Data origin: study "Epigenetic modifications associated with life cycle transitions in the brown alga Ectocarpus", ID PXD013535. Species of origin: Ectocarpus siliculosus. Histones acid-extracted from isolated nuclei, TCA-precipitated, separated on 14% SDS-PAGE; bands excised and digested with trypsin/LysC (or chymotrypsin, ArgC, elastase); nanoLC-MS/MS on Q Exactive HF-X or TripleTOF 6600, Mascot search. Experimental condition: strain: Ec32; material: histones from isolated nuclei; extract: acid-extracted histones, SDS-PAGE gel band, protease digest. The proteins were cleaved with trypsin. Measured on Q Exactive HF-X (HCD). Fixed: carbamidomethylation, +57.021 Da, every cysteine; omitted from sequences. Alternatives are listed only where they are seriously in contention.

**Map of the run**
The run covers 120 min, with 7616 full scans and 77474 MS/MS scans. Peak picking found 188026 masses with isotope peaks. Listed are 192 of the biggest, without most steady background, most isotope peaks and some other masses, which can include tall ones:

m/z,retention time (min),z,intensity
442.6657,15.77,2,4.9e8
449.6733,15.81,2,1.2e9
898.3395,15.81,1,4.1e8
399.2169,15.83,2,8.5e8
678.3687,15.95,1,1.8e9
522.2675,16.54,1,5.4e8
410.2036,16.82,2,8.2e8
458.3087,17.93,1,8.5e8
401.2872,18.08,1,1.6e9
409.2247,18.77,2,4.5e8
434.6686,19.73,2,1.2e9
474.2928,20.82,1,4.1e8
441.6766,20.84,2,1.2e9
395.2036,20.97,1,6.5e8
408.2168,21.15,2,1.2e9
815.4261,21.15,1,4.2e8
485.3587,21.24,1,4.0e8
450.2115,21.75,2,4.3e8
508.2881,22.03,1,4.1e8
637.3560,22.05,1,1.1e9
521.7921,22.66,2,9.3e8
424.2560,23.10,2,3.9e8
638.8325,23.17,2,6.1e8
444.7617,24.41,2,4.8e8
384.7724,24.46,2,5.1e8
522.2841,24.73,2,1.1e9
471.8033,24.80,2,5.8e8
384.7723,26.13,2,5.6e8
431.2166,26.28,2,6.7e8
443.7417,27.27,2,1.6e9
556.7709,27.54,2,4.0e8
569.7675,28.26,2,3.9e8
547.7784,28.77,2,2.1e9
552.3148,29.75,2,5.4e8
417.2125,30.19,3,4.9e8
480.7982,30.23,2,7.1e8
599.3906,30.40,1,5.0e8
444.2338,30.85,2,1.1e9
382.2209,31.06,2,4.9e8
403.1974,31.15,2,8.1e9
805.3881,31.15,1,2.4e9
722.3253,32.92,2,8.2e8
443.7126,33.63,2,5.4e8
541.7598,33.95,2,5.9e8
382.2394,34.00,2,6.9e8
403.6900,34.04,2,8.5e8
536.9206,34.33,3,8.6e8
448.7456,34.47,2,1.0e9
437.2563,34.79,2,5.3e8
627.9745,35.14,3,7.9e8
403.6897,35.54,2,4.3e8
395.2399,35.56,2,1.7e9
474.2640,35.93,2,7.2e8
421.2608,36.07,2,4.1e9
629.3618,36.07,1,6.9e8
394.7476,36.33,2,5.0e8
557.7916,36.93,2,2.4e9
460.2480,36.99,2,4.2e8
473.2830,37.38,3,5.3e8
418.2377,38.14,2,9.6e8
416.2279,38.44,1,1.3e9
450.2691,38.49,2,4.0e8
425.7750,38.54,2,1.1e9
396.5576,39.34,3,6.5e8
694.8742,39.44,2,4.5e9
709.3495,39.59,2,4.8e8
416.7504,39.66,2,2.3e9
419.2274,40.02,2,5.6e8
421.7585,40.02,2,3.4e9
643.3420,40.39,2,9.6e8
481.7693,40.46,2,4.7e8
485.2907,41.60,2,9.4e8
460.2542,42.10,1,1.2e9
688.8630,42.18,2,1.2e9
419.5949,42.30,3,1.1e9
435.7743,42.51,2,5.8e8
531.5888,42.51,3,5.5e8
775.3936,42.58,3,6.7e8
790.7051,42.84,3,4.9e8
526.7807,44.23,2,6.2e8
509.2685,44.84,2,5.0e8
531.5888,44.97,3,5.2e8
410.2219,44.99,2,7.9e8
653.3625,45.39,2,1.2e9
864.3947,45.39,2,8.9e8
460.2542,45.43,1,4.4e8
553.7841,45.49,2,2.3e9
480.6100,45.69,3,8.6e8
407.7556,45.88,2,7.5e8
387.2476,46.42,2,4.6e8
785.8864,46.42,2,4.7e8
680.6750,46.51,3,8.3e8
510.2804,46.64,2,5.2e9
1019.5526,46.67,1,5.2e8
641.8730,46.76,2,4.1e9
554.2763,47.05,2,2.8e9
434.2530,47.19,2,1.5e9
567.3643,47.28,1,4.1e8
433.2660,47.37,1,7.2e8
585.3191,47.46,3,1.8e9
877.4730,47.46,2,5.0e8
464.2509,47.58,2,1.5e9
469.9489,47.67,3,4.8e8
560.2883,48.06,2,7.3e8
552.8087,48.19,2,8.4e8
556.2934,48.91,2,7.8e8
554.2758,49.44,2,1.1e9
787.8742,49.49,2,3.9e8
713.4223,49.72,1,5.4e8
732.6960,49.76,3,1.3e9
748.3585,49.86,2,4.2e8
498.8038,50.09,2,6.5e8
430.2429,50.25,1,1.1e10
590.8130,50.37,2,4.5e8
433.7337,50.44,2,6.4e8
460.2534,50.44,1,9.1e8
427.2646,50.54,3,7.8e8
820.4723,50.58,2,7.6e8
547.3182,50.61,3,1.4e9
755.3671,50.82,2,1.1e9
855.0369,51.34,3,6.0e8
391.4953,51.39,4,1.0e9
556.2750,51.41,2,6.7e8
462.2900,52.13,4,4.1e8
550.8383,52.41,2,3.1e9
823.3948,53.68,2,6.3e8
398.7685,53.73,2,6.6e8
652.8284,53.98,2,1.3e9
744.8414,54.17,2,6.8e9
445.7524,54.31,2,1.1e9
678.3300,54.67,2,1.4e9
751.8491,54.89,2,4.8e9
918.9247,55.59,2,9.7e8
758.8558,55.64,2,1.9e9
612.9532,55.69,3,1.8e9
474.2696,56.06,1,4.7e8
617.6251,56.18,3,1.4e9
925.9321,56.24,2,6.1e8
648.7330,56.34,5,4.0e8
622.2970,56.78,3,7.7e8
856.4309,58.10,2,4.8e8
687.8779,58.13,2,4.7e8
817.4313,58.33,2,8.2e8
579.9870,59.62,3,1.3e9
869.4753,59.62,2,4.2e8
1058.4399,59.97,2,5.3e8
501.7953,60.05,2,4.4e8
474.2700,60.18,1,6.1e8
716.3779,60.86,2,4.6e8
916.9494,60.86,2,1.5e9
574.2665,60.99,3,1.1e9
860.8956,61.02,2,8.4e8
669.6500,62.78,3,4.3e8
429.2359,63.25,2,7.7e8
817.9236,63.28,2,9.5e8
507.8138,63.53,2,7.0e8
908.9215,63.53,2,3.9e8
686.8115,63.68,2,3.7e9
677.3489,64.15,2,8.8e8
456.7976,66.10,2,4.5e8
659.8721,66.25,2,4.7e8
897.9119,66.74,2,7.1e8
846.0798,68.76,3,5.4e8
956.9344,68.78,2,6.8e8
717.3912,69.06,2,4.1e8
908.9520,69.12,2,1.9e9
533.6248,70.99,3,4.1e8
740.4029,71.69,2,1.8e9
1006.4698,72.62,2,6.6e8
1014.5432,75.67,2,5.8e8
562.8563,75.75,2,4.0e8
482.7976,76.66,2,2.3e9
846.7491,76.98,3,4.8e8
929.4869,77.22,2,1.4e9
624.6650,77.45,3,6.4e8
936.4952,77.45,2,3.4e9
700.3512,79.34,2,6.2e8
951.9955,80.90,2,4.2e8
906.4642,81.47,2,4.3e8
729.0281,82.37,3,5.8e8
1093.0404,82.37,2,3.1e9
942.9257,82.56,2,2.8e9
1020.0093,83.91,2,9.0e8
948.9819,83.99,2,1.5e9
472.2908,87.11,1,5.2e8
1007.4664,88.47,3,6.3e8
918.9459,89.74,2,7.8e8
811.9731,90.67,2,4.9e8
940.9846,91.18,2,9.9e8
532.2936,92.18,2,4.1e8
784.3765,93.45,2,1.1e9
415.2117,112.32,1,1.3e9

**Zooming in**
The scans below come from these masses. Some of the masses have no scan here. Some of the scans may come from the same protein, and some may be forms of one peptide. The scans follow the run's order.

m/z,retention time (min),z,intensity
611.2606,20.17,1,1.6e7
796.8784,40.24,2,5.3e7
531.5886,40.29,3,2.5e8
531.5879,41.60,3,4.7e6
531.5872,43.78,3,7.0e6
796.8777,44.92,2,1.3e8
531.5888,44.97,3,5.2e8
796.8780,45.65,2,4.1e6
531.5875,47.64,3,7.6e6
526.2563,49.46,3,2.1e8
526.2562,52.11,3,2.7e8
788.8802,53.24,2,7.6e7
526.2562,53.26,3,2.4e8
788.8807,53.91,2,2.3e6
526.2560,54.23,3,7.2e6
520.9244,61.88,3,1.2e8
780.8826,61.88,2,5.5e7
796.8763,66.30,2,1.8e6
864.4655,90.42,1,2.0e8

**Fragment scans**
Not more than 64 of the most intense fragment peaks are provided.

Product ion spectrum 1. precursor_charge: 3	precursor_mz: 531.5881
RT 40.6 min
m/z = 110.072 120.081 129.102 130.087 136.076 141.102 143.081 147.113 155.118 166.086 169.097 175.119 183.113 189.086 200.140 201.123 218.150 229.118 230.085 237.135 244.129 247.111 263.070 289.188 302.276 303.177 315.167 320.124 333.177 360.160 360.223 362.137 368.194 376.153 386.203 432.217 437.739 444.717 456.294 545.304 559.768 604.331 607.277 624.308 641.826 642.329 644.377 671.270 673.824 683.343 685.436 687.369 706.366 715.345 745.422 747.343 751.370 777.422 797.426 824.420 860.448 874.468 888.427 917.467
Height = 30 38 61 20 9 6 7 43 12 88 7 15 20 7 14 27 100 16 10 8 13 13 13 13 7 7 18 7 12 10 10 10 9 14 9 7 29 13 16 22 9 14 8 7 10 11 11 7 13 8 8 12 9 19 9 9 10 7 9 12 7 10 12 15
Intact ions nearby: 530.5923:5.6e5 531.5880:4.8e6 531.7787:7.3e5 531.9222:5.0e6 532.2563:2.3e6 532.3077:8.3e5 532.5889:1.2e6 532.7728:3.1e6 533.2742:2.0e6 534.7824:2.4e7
Interpretation: VM[+15.9949]DLMVHM[+15.9949]ATVDAK
Estimated confidence: 0.99
Fragment annotation:
mz,ion
110.072,imm(H)
129.102,y1-H2O+
130.087,y1-NH3+
147.113,y1+
183.113,b2-CH4SO+
200.140,y2-H2O+
201.123,y2-NH3+
218.150,y2+
247.111,b2+
315.167,y3-H2O+
333.177,y3+
360.160,internal DLM
362.137,b3+
376.153,internal M[+15.9949]DL
444.717,y8++
559.768,y10++
604.331,y6+
641.826,y12-CH4SO++
642.329,y12-CH4SO++ isotope
673.824,y12++
687.369,y7-CH4SO+
715.345,y13-CH4SO++
747.343,y13++
751.370,y7+
888.427,y8+

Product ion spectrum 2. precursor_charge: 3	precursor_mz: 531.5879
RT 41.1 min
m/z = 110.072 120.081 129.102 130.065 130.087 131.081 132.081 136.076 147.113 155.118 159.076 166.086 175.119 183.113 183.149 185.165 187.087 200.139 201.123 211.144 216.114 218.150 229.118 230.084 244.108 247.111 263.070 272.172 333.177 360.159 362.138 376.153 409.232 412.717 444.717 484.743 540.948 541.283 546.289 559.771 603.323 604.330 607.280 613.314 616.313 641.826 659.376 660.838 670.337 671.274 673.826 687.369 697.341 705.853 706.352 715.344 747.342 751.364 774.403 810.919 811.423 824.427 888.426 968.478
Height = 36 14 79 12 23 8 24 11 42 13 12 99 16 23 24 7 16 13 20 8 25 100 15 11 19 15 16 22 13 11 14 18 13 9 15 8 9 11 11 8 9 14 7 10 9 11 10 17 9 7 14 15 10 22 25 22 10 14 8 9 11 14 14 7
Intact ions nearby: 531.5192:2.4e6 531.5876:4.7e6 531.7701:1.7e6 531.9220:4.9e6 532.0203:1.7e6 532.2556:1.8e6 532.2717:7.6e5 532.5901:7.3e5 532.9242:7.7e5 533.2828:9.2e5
The same precursor as scan 1 and at about the same time. The peaks in common include scan 1's y3+, y6+, y7+, y8+, y8++, y10++, y12++ and y13++.
Interpretation: VM[+15.9949]DLMVHM[+15.9949]ATVDAK
Estimated confidence: 0.99
Fragment annotation:
mz,ion
110.072,imm(H)
129.102,y1-H2O+
130.087,y1-NH3+
147.113,y1+
183.113,b2-CH4SO+
200.139,y2-H2O+
201.123,y2-NH3+
218.150,y2+
247.111,b2+
333.177,y3+
360.159,internal DLM
362.138,b3+
376.153,internal M[+15.9949]DL
412.717,y8-CH4SO++
444.717,y8++
559.771,y10++
604.330,y6+
616.313,y11++
641.826,y12-CH4SO++
673.826,y12++
687.369,y7-CH4SO+
715.344,y13-CH4SO++
747.342,y13++
751.364,y7+
824.427,y8-CH4SO+
888.426,y8+

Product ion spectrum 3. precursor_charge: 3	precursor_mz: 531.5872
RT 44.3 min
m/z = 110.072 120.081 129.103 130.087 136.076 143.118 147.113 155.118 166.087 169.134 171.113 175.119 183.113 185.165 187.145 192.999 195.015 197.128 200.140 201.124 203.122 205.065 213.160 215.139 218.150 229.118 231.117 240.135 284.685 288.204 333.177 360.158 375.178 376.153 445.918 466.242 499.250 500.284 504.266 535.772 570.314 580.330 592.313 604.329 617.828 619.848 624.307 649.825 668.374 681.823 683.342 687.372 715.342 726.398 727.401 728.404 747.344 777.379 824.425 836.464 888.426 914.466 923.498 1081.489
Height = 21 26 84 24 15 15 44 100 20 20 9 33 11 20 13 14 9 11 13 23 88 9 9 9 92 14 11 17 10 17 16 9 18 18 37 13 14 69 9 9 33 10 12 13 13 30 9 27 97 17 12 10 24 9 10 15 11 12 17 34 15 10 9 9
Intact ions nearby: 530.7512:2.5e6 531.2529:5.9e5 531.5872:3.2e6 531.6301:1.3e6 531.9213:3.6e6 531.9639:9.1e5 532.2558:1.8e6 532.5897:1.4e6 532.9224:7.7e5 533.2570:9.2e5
The same precursor as scan 2, but 3 min later. A modification may sit on another residue here, which would move the fragments between the two sites. Shared peaks include that scan's y1+, y2+, y3+, y6+, y8+ and y13++.
Interpretation: VMDLM[+15.9949]VHM[+15.9949]ATVDAK
Estimated confidence: 0.99
Fragment annotation:
mz,ion
110.072,imm(H)
129.103,y1-H2O+
130.087,y1-NH3+
147.113,y1+
200.140,y2-H2O+
201.124,y2-NH3+
203.122,a2+
218.150,y2+
231.117,b2+
333.177,y3+
360.158,internal MDL
376.153,internal DLM[+15.9949]
592.313,y11-CH4SO++
604.329,y6+
624.307,y11++
649.825,y12-CH4SO++
681.823,y12++
687.372,y7-CH4SO+
715.342,y13-CH4SO++
747.344,y13++
824.425,y8-CH4SO+
888.426,y8+
923.498,y9-CH4SO+

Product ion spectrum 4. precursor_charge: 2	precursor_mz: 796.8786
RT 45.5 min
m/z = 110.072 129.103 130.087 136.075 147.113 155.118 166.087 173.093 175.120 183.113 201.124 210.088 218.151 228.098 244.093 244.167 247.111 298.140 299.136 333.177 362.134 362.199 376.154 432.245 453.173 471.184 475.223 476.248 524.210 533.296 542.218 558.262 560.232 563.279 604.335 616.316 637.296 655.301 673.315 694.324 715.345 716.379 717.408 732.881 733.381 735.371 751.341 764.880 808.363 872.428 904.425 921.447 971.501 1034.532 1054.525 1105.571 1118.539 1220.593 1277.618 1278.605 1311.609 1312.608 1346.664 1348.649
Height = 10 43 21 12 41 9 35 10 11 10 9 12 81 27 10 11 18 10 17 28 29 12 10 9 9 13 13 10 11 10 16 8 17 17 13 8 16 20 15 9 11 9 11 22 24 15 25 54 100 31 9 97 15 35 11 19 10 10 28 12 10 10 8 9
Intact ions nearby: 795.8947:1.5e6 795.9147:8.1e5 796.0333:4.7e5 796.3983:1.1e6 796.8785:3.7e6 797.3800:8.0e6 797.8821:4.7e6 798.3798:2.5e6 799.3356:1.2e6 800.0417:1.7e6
The same neutral mass as scan 1, in a different charge state, but 5 min later. A modification may sit on another residue here, which would move the fragments between the two sites. The peaks in common include scan 1's b2+, b3+, y1+, y2+, y3+ and y6+.
Interpretation: VM[+15.9949]DLM[+15.9949]VHMATVDAK
Estimated confidence: 0.99
Fragment annotation:
mz,ion
110.072,imm(H)
129.103,y1-H2O+
130.087,y1-NH3+
147.113,y1+
183.113,b2-CH4SO+
201.124,y2-NH3+
218.151,y2+
247.111,b2+
298.140,b3-CH4SO+
333.177,y3+
362.134,b3+
376.154,internal M[+15.9949]DL
432.245,y4+
475.223,b4+
533.296,y5+
558.262,b5-CH4SO+
604.335,y6+
616.316,y11++
735.371,y7+
764.880,precursor-CH4SO++
872.428,y8+
971.501,y9+
1118.539,y10+
1311.609,b12-CH4SO+
1312.608,b12-CH4SO+ isotope
1346.664,y12+

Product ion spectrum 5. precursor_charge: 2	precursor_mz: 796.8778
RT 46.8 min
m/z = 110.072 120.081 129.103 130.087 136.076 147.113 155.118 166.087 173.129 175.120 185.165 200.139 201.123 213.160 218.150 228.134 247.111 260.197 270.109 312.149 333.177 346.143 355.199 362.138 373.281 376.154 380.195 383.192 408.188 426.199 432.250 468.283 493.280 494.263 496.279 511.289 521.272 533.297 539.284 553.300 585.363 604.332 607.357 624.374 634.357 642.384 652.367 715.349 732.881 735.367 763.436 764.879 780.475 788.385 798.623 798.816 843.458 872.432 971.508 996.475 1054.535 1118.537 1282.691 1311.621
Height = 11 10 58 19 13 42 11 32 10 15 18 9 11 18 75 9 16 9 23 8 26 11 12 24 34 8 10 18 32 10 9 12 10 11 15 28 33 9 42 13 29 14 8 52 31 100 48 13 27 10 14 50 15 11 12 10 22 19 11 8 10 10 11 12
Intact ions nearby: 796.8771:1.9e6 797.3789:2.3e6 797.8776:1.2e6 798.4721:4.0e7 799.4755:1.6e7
The same neutral mass as scan 2, in a different charge state, but 6 min later. A modification may sit on another residue here, which would move the fragments between the two sites. The peaks in common include scan 2's b2+, b3+, y1+, y2+, y3+ and y6+.
Interpretation: VM[+15.9949]DLM[+15.9949]VHMATVDAK
Estimated confidence: 0.99
Fragment annotation:
mz,ion
110.072,imm(H)
129.103,y1-H2O+
130.087,y1-NH3+
147.113,y1+
200.139,y2-H2O+
201.123,y2-NH3+
218.150,y2+
247.111,b2+
333.177,y3+
362.138,b3+
376.154,internal M[+15.9949]DL
432.250,y4+
533.297,y5+
604.332,y6+
735.367,y7+
764.879,precursor-CH4SO++
872.432,y8+
971.508,y9+
1054.535,y10-CH4SO+
1118.537,y10+

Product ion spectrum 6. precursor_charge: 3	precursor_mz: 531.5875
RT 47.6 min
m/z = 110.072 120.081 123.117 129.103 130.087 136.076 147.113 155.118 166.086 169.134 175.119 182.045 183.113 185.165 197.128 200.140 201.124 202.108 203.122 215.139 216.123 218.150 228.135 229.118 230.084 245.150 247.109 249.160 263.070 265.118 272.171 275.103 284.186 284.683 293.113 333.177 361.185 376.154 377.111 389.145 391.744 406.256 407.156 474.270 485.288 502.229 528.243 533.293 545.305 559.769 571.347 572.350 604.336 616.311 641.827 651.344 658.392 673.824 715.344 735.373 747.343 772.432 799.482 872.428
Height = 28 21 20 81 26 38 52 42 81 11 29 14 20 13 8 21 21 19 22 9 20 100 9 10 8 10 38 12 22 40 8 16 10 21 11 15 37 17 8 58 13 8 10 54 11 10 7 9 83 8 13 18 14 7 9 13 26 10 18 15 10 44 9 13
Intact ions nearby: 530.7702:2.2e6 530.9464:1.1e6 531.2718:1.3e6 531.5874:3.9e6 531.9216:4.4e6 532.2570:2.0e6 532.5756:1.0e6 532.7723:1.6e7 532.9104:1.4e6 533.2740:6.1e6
Same neutral mass as scan 5, at another charge. Shared peaks include scan 5's b2+, y1+, y2+, y3+, y5+, y6+, y7+ and y8+.
Interpretation: VM[+15.9949]DLM[+15.9949]VHMATVDAK
Estimated confidence: 0.99
Fragment annotation:
mz,ion
110.072,imm(H)
129.103,y1-H2O+
130.087,y1-NH3+
147.113,y1+
183.113,b2-CH4SO+
200.140,y2-H2O+
201.124,y2-NH3+
218.150,y2+
247.109,b2+
333.177,y3+
376.154,internal M[+15.9949]DL
533.293,y5+
559.769,y10++
604.336,y6+
616.311,y11++
641.827,y12-CH4SO++
673.824,y12++
715.344,y13-CH4SO++
735.373,y7+
747.343,y13++
872.428,y8+

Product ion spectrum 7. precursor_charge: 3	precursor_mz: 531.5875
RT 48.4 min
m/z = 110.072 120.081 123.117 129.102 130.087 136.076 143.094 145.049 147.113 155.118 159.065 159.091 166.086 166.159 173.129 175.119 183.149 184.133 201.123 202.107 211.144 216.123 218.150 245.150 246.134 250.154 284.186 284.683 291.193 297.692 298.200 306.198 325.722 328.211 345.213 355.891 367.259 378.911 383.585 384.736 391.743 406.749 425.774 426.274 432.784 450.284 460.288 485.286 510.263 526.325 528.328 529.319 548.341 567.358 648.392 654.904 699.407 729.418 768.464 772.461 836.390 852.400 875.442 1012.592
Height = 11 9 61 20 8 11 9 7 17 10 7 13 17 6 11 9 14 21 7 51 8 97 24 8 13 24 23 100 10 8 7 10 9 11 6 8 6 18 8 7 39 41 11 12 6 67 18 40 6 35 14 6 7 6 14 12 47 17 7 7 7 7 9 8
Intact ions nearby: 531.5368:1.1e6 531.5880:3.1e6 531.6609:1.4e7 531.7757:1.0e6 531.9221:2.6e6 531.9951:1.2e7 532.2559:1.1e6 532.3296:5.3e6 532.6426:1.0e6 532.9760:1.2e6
Interpretation: VMDLM[+15.9949]VHM[+15.9949]ATVDAK
Estimated confidence: 0.40
Lower-ranked matches: VM[+15.9949]DLMVHM[+15.9949]ATVDAK 0.15; VM[+15.9949]DLM[+15.9949]VHMATVDAK 0.05; something unlisted 0.40
Positional isomers that this scan does not fully resolve.
Fragment annotation (first sequence):
mz,ion
110.072,imm(H)
129.102,y1-H2O+
130.087,y1-NH3+
147.113,y1+
201.123,y2-NH3+
218.150,y2+

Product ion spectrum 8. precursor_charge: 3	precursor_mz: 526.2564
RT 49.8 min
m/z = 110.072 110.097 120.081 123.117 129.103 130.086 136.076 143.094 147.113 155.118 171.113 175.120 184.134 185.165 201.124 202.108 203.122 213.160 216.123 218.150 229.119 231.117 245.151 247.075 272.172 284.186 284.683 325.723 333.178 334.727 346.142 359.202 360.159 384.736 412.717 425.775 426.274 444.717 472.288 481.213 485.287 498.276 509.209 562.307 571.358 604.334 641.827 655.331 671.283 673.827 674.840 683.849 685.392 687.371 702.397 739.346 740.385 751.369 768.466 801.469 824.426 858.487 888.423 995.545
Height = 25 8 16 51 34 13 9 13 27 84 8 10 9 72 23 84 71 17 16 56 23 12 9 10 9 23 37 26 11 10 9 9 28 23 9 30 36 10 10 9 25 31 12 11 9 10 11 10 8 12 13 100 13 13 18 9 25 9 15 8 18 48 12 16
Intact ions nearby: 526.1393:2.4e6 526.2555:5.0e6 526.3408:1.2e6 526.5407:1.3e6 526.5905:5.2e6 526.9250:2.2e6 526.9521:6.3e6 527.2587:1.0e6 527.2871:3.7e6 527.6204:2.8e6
Relative to scan 3, this peptide measures about 15.99 Da lighter. The peaks in common include that scan's b2+, y1+, y2+, y3+, y6+ and y8+. Shifted by that mass, divided by the ion's charge: that scan's y12++ to 673.827, y13++ to 739.346.
Interpretation: VMDLMVHM[+15.9949]ATVDAK
Estimated confidence: 0.99
Fragment annotation:
mz,ion
110.072,imm(H)
129.103,y1-H2O+
130.086,y1-NH3+
147.113,y1+
201.124,y2-NH3+
203.122,a2+
218.150,y2+
231.117,b2+
333.178,y3+
346.142,b3+
360.159,internal MDL
412.717,y8-CH4SO++
444.717,y8++
604.334,y6+
641.827,y12-CH4SO++
673.827,y12++
687.371,y7-CH4SO+
739.346,y13++
751.369,y7+
824.426,y8-CH4SO+
888.423,y8+
Probably mixed in: VLGGEGAHGVMVLSPR [z=3] - y1+ 175.120, b2+ 213.160, y2+ 272.172, y3+ 359.202, y4+ 472.288, y5+ 571.358, y6+ 702.397, y7+ 801.469, y8+ 858.487, y9+ 995.545

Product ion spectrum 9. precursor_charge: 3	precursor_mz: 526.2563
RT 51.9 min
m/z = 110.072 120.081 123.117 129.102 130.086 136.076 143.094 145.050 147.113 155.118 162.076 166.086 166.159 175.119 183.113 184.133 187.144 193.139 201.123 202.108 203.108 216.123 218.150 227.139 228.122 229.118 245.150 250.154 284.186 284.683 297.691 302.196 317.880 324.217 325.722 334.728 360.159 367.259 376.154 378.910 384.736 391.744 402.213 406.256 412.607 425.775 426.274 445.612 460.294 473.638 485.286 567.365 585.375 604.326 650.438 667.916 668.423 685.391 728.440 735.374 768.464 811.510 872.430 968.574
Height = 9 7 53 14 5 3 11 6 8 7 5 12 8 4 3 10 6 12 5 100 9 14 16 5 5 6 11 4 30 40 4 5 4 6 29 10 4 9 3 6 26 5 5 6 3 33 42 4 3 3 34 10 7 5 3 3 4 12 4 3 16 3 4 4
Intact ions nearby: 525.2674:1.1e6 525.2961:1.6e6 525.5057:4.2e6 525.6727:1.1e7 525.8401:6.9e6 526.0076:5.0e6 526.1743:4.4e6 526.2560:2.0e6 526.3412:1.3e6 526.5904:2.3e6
Same precursor as scan 8, but 2 min later. A modification may sit on another residue here, which would move the fragments between the two sites. The peaks in common include that scan's y1+, y2+ and y6+.
Interpretation: VMDLM[+15.9949]VHMATVDAK
Estimated confidence: 0.65
Lower-ranked matches: VM[+15.9949]DLMVHMATVDAK 0.25
Positional isomers that this scan does not fully resolve.
Fragment annotation (first sequence):
mz,ion
110.072,imm(H)
129.102,y1-H2O+
130.086,y1-NH3+
147.113,y1+
201.123,y2-NH3+
218.150,y2+
604.326,y6+
735.374,y7+
872.430,y8+

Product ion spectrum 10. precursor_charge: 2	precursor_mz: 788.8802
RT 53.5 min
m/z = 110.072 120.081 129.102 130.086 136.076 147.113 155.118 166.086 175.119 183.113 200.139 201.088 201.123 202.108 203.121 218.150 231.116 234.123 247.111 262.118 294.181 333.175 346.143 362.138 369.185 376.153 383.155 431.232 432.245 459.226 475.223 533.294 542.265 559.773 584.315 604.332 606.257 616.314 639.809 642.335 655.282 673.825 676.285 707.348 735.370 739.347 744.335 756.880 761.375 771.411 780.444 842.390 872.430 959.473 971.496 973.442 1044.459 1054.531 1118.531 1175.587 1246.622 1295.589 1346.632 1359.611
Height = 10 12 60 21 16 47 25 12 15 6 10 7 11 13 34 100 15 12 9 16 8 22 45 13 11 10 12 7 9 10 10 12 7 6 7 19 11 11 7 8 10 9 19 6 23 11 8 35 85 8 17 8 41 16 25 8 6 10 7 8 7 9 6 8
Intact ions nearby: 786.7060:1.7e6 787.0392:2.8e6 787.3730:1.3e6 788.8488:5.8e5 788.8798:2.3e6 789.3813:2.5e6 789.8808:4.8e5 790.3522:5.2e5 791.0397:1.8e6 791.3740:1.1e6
The same neutral mass as scan 8, in a different charge state, but 4 min later. A modification may sit on another residue here, which would move the fragments between the two sites. Shared peaks include that scan's b2+, b3+, y1+, y2+, y3+, y6+, y12++ and y13++.
Interpretation: VMDLM[+15.9949]VHMATVDAK
Estimated confidence: 0.99
Fragment annotation:
mz,ion
110.072,imm(H)
129.102,y1-H2O+
130.086,y1-NH3+
147.113,y1+
200.139,y2-H2O+
201.123,y2-NH3+
203.121,a2+
218.150,y2+
231.116,b2+
247.111,internal M[+15.9949]V
333.175,y3+
346.143,b3+
376.153,internal DLM[+15.9949]
431.232,a4+
432.245,y4+
459.226,b4+
475.223,internal DLM[+15.9949]V
533.294,y5+
542.265,b5-CH4SO+
559.773,y10++
584.315,y11-CH4SO++
604.332,y6+
606.257,b5+
616.314,y11++
673.825,y12++
707.348,y13-CH4SO++
735.370,y7+
739.347,y13++
756.880,precursor-CH4SO++
842.390,b7+
872.430,y8+
971.496,y9+
1044.459,b9+
1054.531,y10-CH4SO+
1118.531,y10+
1346.632,y12+
1359.611,b12+

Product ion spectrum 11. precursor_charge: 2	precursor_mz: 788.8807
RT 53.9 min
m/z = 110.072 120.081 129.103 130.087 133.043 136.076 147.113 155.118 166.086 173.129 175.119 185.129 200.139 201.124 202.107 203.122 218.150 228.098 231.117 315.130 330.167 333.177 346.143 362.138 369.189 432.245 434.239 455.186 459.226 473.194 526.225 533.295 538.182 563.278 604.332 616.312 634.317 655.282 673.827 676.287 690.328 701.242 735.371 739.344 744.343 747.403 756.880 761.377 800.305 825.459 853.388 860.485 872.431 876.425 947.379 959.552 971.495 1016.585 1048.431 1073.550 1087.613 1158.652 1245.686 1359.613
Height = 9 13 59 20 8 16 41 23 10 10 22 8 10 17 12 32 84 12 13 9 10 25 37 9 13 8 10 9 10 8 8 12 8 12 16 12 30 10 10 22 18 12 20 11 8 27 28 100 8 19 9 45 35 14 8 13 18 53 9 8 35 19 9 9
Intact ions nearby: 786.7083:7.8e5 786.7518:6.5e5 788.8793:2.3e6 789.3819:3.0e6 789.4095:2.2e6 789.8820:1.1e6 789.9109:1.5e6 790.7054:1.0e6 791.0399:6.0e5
The same neutral mass as scan 8, at another charge, but 4 min later. A modification may sit on another residue here, which would move the fragments between the two sites. The peaks in common include scan 8's b2+, b3+, y1+, y2+, y3+, y6+, y12++ and y13++.
Interpretation: VMDLM[+15.9949]VHMATVDAK
Estimated confidence: 0.99
Fragment annotation:
mz,ion
110.072,imm(H)
129.103,y1-H2O+
130.087,y1-NH3+
147.113,y1+
200.139,y2-H2O+
201.124,y2-NH3+
203.122,a2+
218.150,y2+
231.117,b2+
333.177,y3+
346.143,b3+
432.245,y4+
459.226,b4+
533.295,y5+
604.332,y6+
616.312,y11++
673.827,y12++
735.371,y7+
739.344,y13++
756.880,precursor-CH4SO++
872.431,y8+
971.495,y9+
1359.613,b12+

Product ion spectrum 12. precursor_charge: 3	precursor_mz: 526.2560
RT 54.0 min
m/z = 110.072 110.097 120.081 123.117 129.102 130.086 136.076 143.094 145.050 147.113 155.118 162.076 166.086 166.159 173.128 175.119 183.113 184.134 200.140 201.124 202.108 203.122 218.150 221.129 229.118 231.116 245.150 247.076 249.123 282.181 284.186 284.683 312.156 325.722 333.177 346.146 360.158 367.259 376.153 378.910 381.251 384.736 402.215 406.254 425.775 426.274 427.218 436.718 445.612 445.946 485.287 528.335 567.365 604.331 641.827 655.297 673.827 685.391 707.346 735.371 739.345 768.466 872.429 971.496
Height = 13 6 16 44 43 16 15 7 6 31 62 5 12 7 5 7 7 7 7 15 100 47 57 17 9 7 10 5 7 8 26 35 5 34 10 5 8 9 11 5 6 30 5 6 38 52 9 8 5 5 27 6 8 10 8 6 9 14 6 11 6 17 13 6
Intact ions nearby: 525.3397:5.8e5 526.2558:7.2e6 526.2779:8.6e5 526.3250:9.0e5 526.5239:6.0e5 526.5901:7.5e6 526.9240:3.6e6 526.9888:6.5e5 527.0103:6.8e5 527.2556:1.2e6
The same neutral mass as scan 10, in a different charge state and at about the same time. Recurring here: that scan's y2+, y3+, y6+, y7+, y8+, y9+, y12++ and y13++.
Interpretation: VMDLM[+15.9949]VHMATVDAK
Estimated confidence: 0.99
Fragment annotation:
mz,ion
110.072,imm(H)
129.102,y1-H2O+
130.086,y1-NH3+
147.113,y1+
200.140,y2-H2O+
201.124,y2-NH3+
203.122,a2+
218.150,y2+
231.116,b2+
333.177,y3+
346.146,b3+
360.158,internal MDL
376.153,internal DLM[+15.9949]
436.718,y8++
604.331,y6+
641.827,y12-CH4SO++
673.827,y12++
707.346,y13-CH4SO++
735.371,y7+
739.345,y13++
872.429,y8+
971.496,y9+

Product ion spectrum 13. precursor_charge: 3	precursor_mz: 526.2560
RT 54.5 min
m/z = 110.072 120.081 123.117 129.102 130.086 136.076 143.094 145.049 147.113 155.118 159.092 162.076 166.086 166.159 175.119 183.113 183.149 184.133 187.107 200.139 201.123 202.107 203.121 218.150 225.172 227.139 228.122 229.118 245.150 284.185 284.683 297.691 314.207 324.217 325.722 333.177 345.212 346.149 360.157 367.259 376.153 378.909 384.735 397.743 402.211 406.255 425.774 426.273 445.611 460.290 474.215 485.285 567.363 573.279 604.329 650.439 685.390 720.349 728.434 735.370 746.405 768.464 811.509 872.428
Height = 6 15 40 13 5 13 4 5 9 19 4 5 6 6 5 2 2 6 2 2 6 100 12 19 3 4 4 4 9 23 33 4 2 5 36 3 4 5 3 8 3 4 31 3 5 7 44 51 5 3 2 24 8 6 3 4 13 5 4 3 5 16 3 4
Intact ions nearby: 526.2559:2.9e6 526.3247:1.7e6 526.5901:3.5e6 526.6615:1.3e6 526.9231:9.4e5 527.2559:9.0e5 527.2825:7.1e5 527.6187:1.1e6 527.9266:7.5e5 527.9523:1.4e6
The same precursor as scan 12. The peaks in common include scan 12's y1+, y2+, y3+, y6+, y7+ and y8+.
Interpretation: VMDLM[+15.9949]VHMATVDAK
Estimated confidence: 0.80
Lower-ranked matches: VM[+15.9949]DLMVHMATVDAK 0.05
Positional isomers that this scan does not fully resolve.
Fragment annotation (first sequence):
mz,ion
110.072,imm(H)
129.102,y1-H2O+
130.086,y1-NH3+
147.113,y1+
200.139,y2-H2O+
201.123,y2-NH3+
203.121,a2+
218.150,y2+
333.177,y3+
604.329,y6+
735.370,y7+
872.428,y8+

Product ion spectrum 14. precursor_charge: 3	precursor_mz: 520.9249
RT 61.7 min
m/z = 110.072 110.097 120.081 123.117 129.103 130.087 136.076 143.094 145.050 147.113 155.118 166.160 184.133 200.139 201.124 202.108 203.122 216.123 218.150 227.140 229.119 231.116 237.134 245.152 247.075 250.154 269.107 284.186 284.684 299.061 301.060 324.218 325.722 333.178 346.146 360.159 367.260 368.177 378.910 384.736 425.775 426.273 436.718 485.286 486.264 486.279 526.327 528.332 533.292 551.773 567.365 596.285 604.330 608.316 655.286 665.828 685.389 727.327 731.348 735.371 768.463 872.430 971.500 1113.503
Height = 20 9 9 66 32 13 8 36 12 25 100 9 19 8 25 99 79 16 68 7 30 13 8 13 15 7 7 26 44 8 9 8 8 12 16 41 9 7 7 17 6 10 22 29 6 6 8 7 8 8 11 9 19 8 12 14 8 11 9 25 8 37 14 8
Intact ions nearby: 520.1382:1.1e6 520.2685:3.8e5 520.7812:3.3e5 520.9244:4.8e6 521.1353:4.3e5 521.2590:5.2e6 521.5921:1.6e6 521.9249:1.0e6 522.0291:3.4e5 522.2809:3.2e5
Relative to scan 10, this peptide measures about 15.99 Da lighter. Shared peaks include that scan's y1+, y2+, y3+, y5+, y6+, y7+, y8+ and y9+. Moved by the same mass, divided by the ion's charge: scan 10's y10++ to 551.773, y11++ to 608.316, y12++ to 665.828, y13++ to 731.348.
Interpretation: VMDLMVHMATVDAK
Estimated confidence: 0.99
Fragment annotation:
mz,ion
110.072,imm(H)
129.103,y1-H2O+
130.087,y1-NH3+
147.113,y1+
200.139,y2-H2O+
201.124,y2-NH3+
203.122,a2+
218.150,y2+
231.116,b2+
333.178,y3+
346.146,b3+
360.159,internal MDL
368.177,internal MVH
436.718,y8++
533.292,y5+
551.773,y10++
604.330,y6+
608.316,y11++
665.828,y12++
731.348,y13++
735.371,y7+
872.430,y8+
971.500,y9+

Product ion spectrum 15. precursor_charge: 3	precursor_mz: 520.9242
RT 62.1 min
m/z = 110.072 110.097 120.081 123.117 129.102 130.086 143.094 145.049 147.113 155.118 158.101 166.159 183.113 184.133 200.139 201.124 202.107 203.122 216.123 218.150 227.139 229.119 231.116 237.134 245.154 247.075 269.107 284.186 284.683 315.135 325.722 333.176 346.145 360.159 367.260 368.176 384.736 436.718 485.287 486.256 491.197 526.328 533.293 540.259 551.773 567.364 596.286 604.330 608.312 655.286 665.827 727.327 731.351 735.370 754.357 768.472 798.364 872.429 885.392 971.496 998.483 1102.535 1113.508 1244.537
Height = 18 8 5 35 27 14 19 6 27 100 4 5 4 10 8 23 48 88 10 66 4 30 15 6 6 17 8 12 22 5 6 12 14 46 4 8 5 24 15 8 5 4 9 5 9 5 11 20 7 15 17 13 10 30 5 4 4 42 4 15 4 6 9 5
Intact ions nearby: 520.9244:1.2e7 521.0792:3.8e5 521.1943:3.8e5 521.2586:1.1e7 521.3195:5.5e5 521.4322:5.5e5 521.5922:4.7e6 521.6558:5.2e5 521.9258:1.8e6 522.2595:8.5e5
Same precursor as scan 14 and at about the same time. Recurring here: that scan's y7+, y8+, y8++, y9+, y10++, y11++, y12++ and y13++.
Interpretation: VMDLMVHMATVDAK
Estimated confidence: 0.99
Fragment annotation:
mz,ion
110.072,imm(H)
129.102,y1-H2O+
130.086,y1-NH3+
147.113,y1+
200.139,y2-H2O+
201.124,y2-NH3+
203.122,a2+
218.150,y2+
229.119,internal DL
231.116,b2+
237.134,internal VH
247.075,internal MD
269.107,internal HM
333.176,y3+
346.145,b3+
360.159,internal MDL
368.176,internal MVH
436.718,y8++
486.256,y9++
491.197,internal MDLM
533.293,y5+
551.773,y10++
604.330,y6+
608.312,y11++
665.827,y12++
731.351,y13++
735.370,y7+
872.429,y8+
971.496,y9+
1102.535,y10+

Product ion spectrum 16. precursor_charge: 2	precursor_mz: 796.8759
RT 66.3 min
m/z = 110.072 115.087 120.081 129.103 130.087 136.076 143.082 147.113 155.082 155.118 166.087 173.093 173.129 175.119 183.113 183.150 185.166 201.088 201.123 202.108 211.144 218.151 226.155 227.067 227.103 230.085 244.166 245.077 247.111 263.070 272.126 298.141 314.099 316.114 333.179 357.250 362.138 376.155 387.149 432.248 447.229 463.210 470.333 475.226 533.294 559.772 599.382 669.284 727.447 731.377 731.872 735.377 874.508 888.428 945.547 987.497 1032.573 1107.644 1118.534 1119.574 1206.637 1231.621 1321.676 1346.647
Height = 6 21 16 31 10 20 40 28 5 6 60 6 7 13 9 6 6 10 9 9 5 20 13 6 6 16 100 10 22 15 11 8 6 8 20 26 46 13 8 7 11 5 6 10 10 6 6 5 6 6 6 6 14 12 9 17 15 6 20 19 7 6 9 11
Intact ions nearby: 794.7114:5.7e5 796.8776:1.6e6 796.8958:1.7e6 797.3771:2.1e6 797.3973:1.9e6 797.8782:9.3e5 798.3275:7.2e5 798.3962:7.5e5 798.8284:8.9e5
Same neutral mass as scan 3, at another charge, but 22 min later. A modification may sit on another residue here, which would move the fragments between the two sites. The peaks in common include that scan's y1+, y2+, y3+ and y8+.
Interpretation: VM[+15.9949]DLMVHM[+15.9949]ATVDAK
Estimated confidence: 0.99
Fragment annotation:
mz,ion
110.072,imm(H)
129.103,y1-H2O+
130.087,y1-NH3+
147.113,y1+
183.113,b2-CH4SO+
201.123,y2-NH3+
218.151,y2+
247.111,b2+
298.141,b3-CH4SO+
333.179,y3+
362.138,b3+
376.155,internal M[+15.9949]DL
432.248,y4+
447.229,a4+
475.226,b4+
533.294,y5+
559.772,y10++
888.428,y8+
987.497,y9+
1118.534,y10+
1231.621,y11+
1346.647,y12+

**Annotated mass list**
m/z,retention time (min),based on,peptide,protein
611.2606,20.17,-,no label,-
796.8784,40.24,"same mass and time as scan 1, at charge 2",VM[+15.9949]DLMVHM[+15.9949]ATVDAK,GAP
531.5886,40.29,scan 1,VM[+15.9949]DLMVHM[+15.9949]ATVDAK,GAP
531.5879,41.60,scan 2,VM[+15.9949]DLMVHM[+15.9949]ATVDAK,GAP
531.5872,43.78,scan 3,VMDLM[+15.9949]VHM[+15.9949]ATVDAK,GAP
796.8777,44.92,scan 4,VM[+15.9949]DLM[+15.9949]VHMATVDAK,GAP
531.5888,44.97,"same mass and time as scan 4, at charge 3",VM[+15.9949]DLM[+15.9949]VHMATVDAK,GAP
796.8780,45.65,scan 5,VM[+15.9949]DLM[+15.9949]VHMATVDAK,GAP
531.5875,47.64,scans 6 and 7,VM[+15.9949]DLM[+15.9949]VHMATVDAK,GAP
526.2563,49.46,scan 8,VMDLMVHM[+15.9949]ATVDAK,GAP
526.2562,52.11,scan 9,VMDLM[+15.9949]VHMATVDAK (site uncertain),GAP
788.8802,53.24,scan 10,VMDLM[+15.9949]VHMATVDAK,GAP
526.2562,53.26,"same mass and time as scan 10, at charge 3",VMDLM[+15.9949]VHMATVDAK,GAP
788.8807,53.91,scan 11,VMDLM[+15.9949]VHMATVDAK,GAP
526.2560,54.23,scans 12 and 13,VMDLM[+15.9949]VHMATVDAK,GAP
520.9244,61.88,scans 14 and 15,VMDLMVHMATVDAK,GAP
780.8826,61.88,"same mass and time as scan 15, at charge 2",VMDLMVHMATVDAK,GAP
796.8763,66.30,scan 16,VM[+15.9949]DLMVHM[+15.9949]ATVDAK,GAP
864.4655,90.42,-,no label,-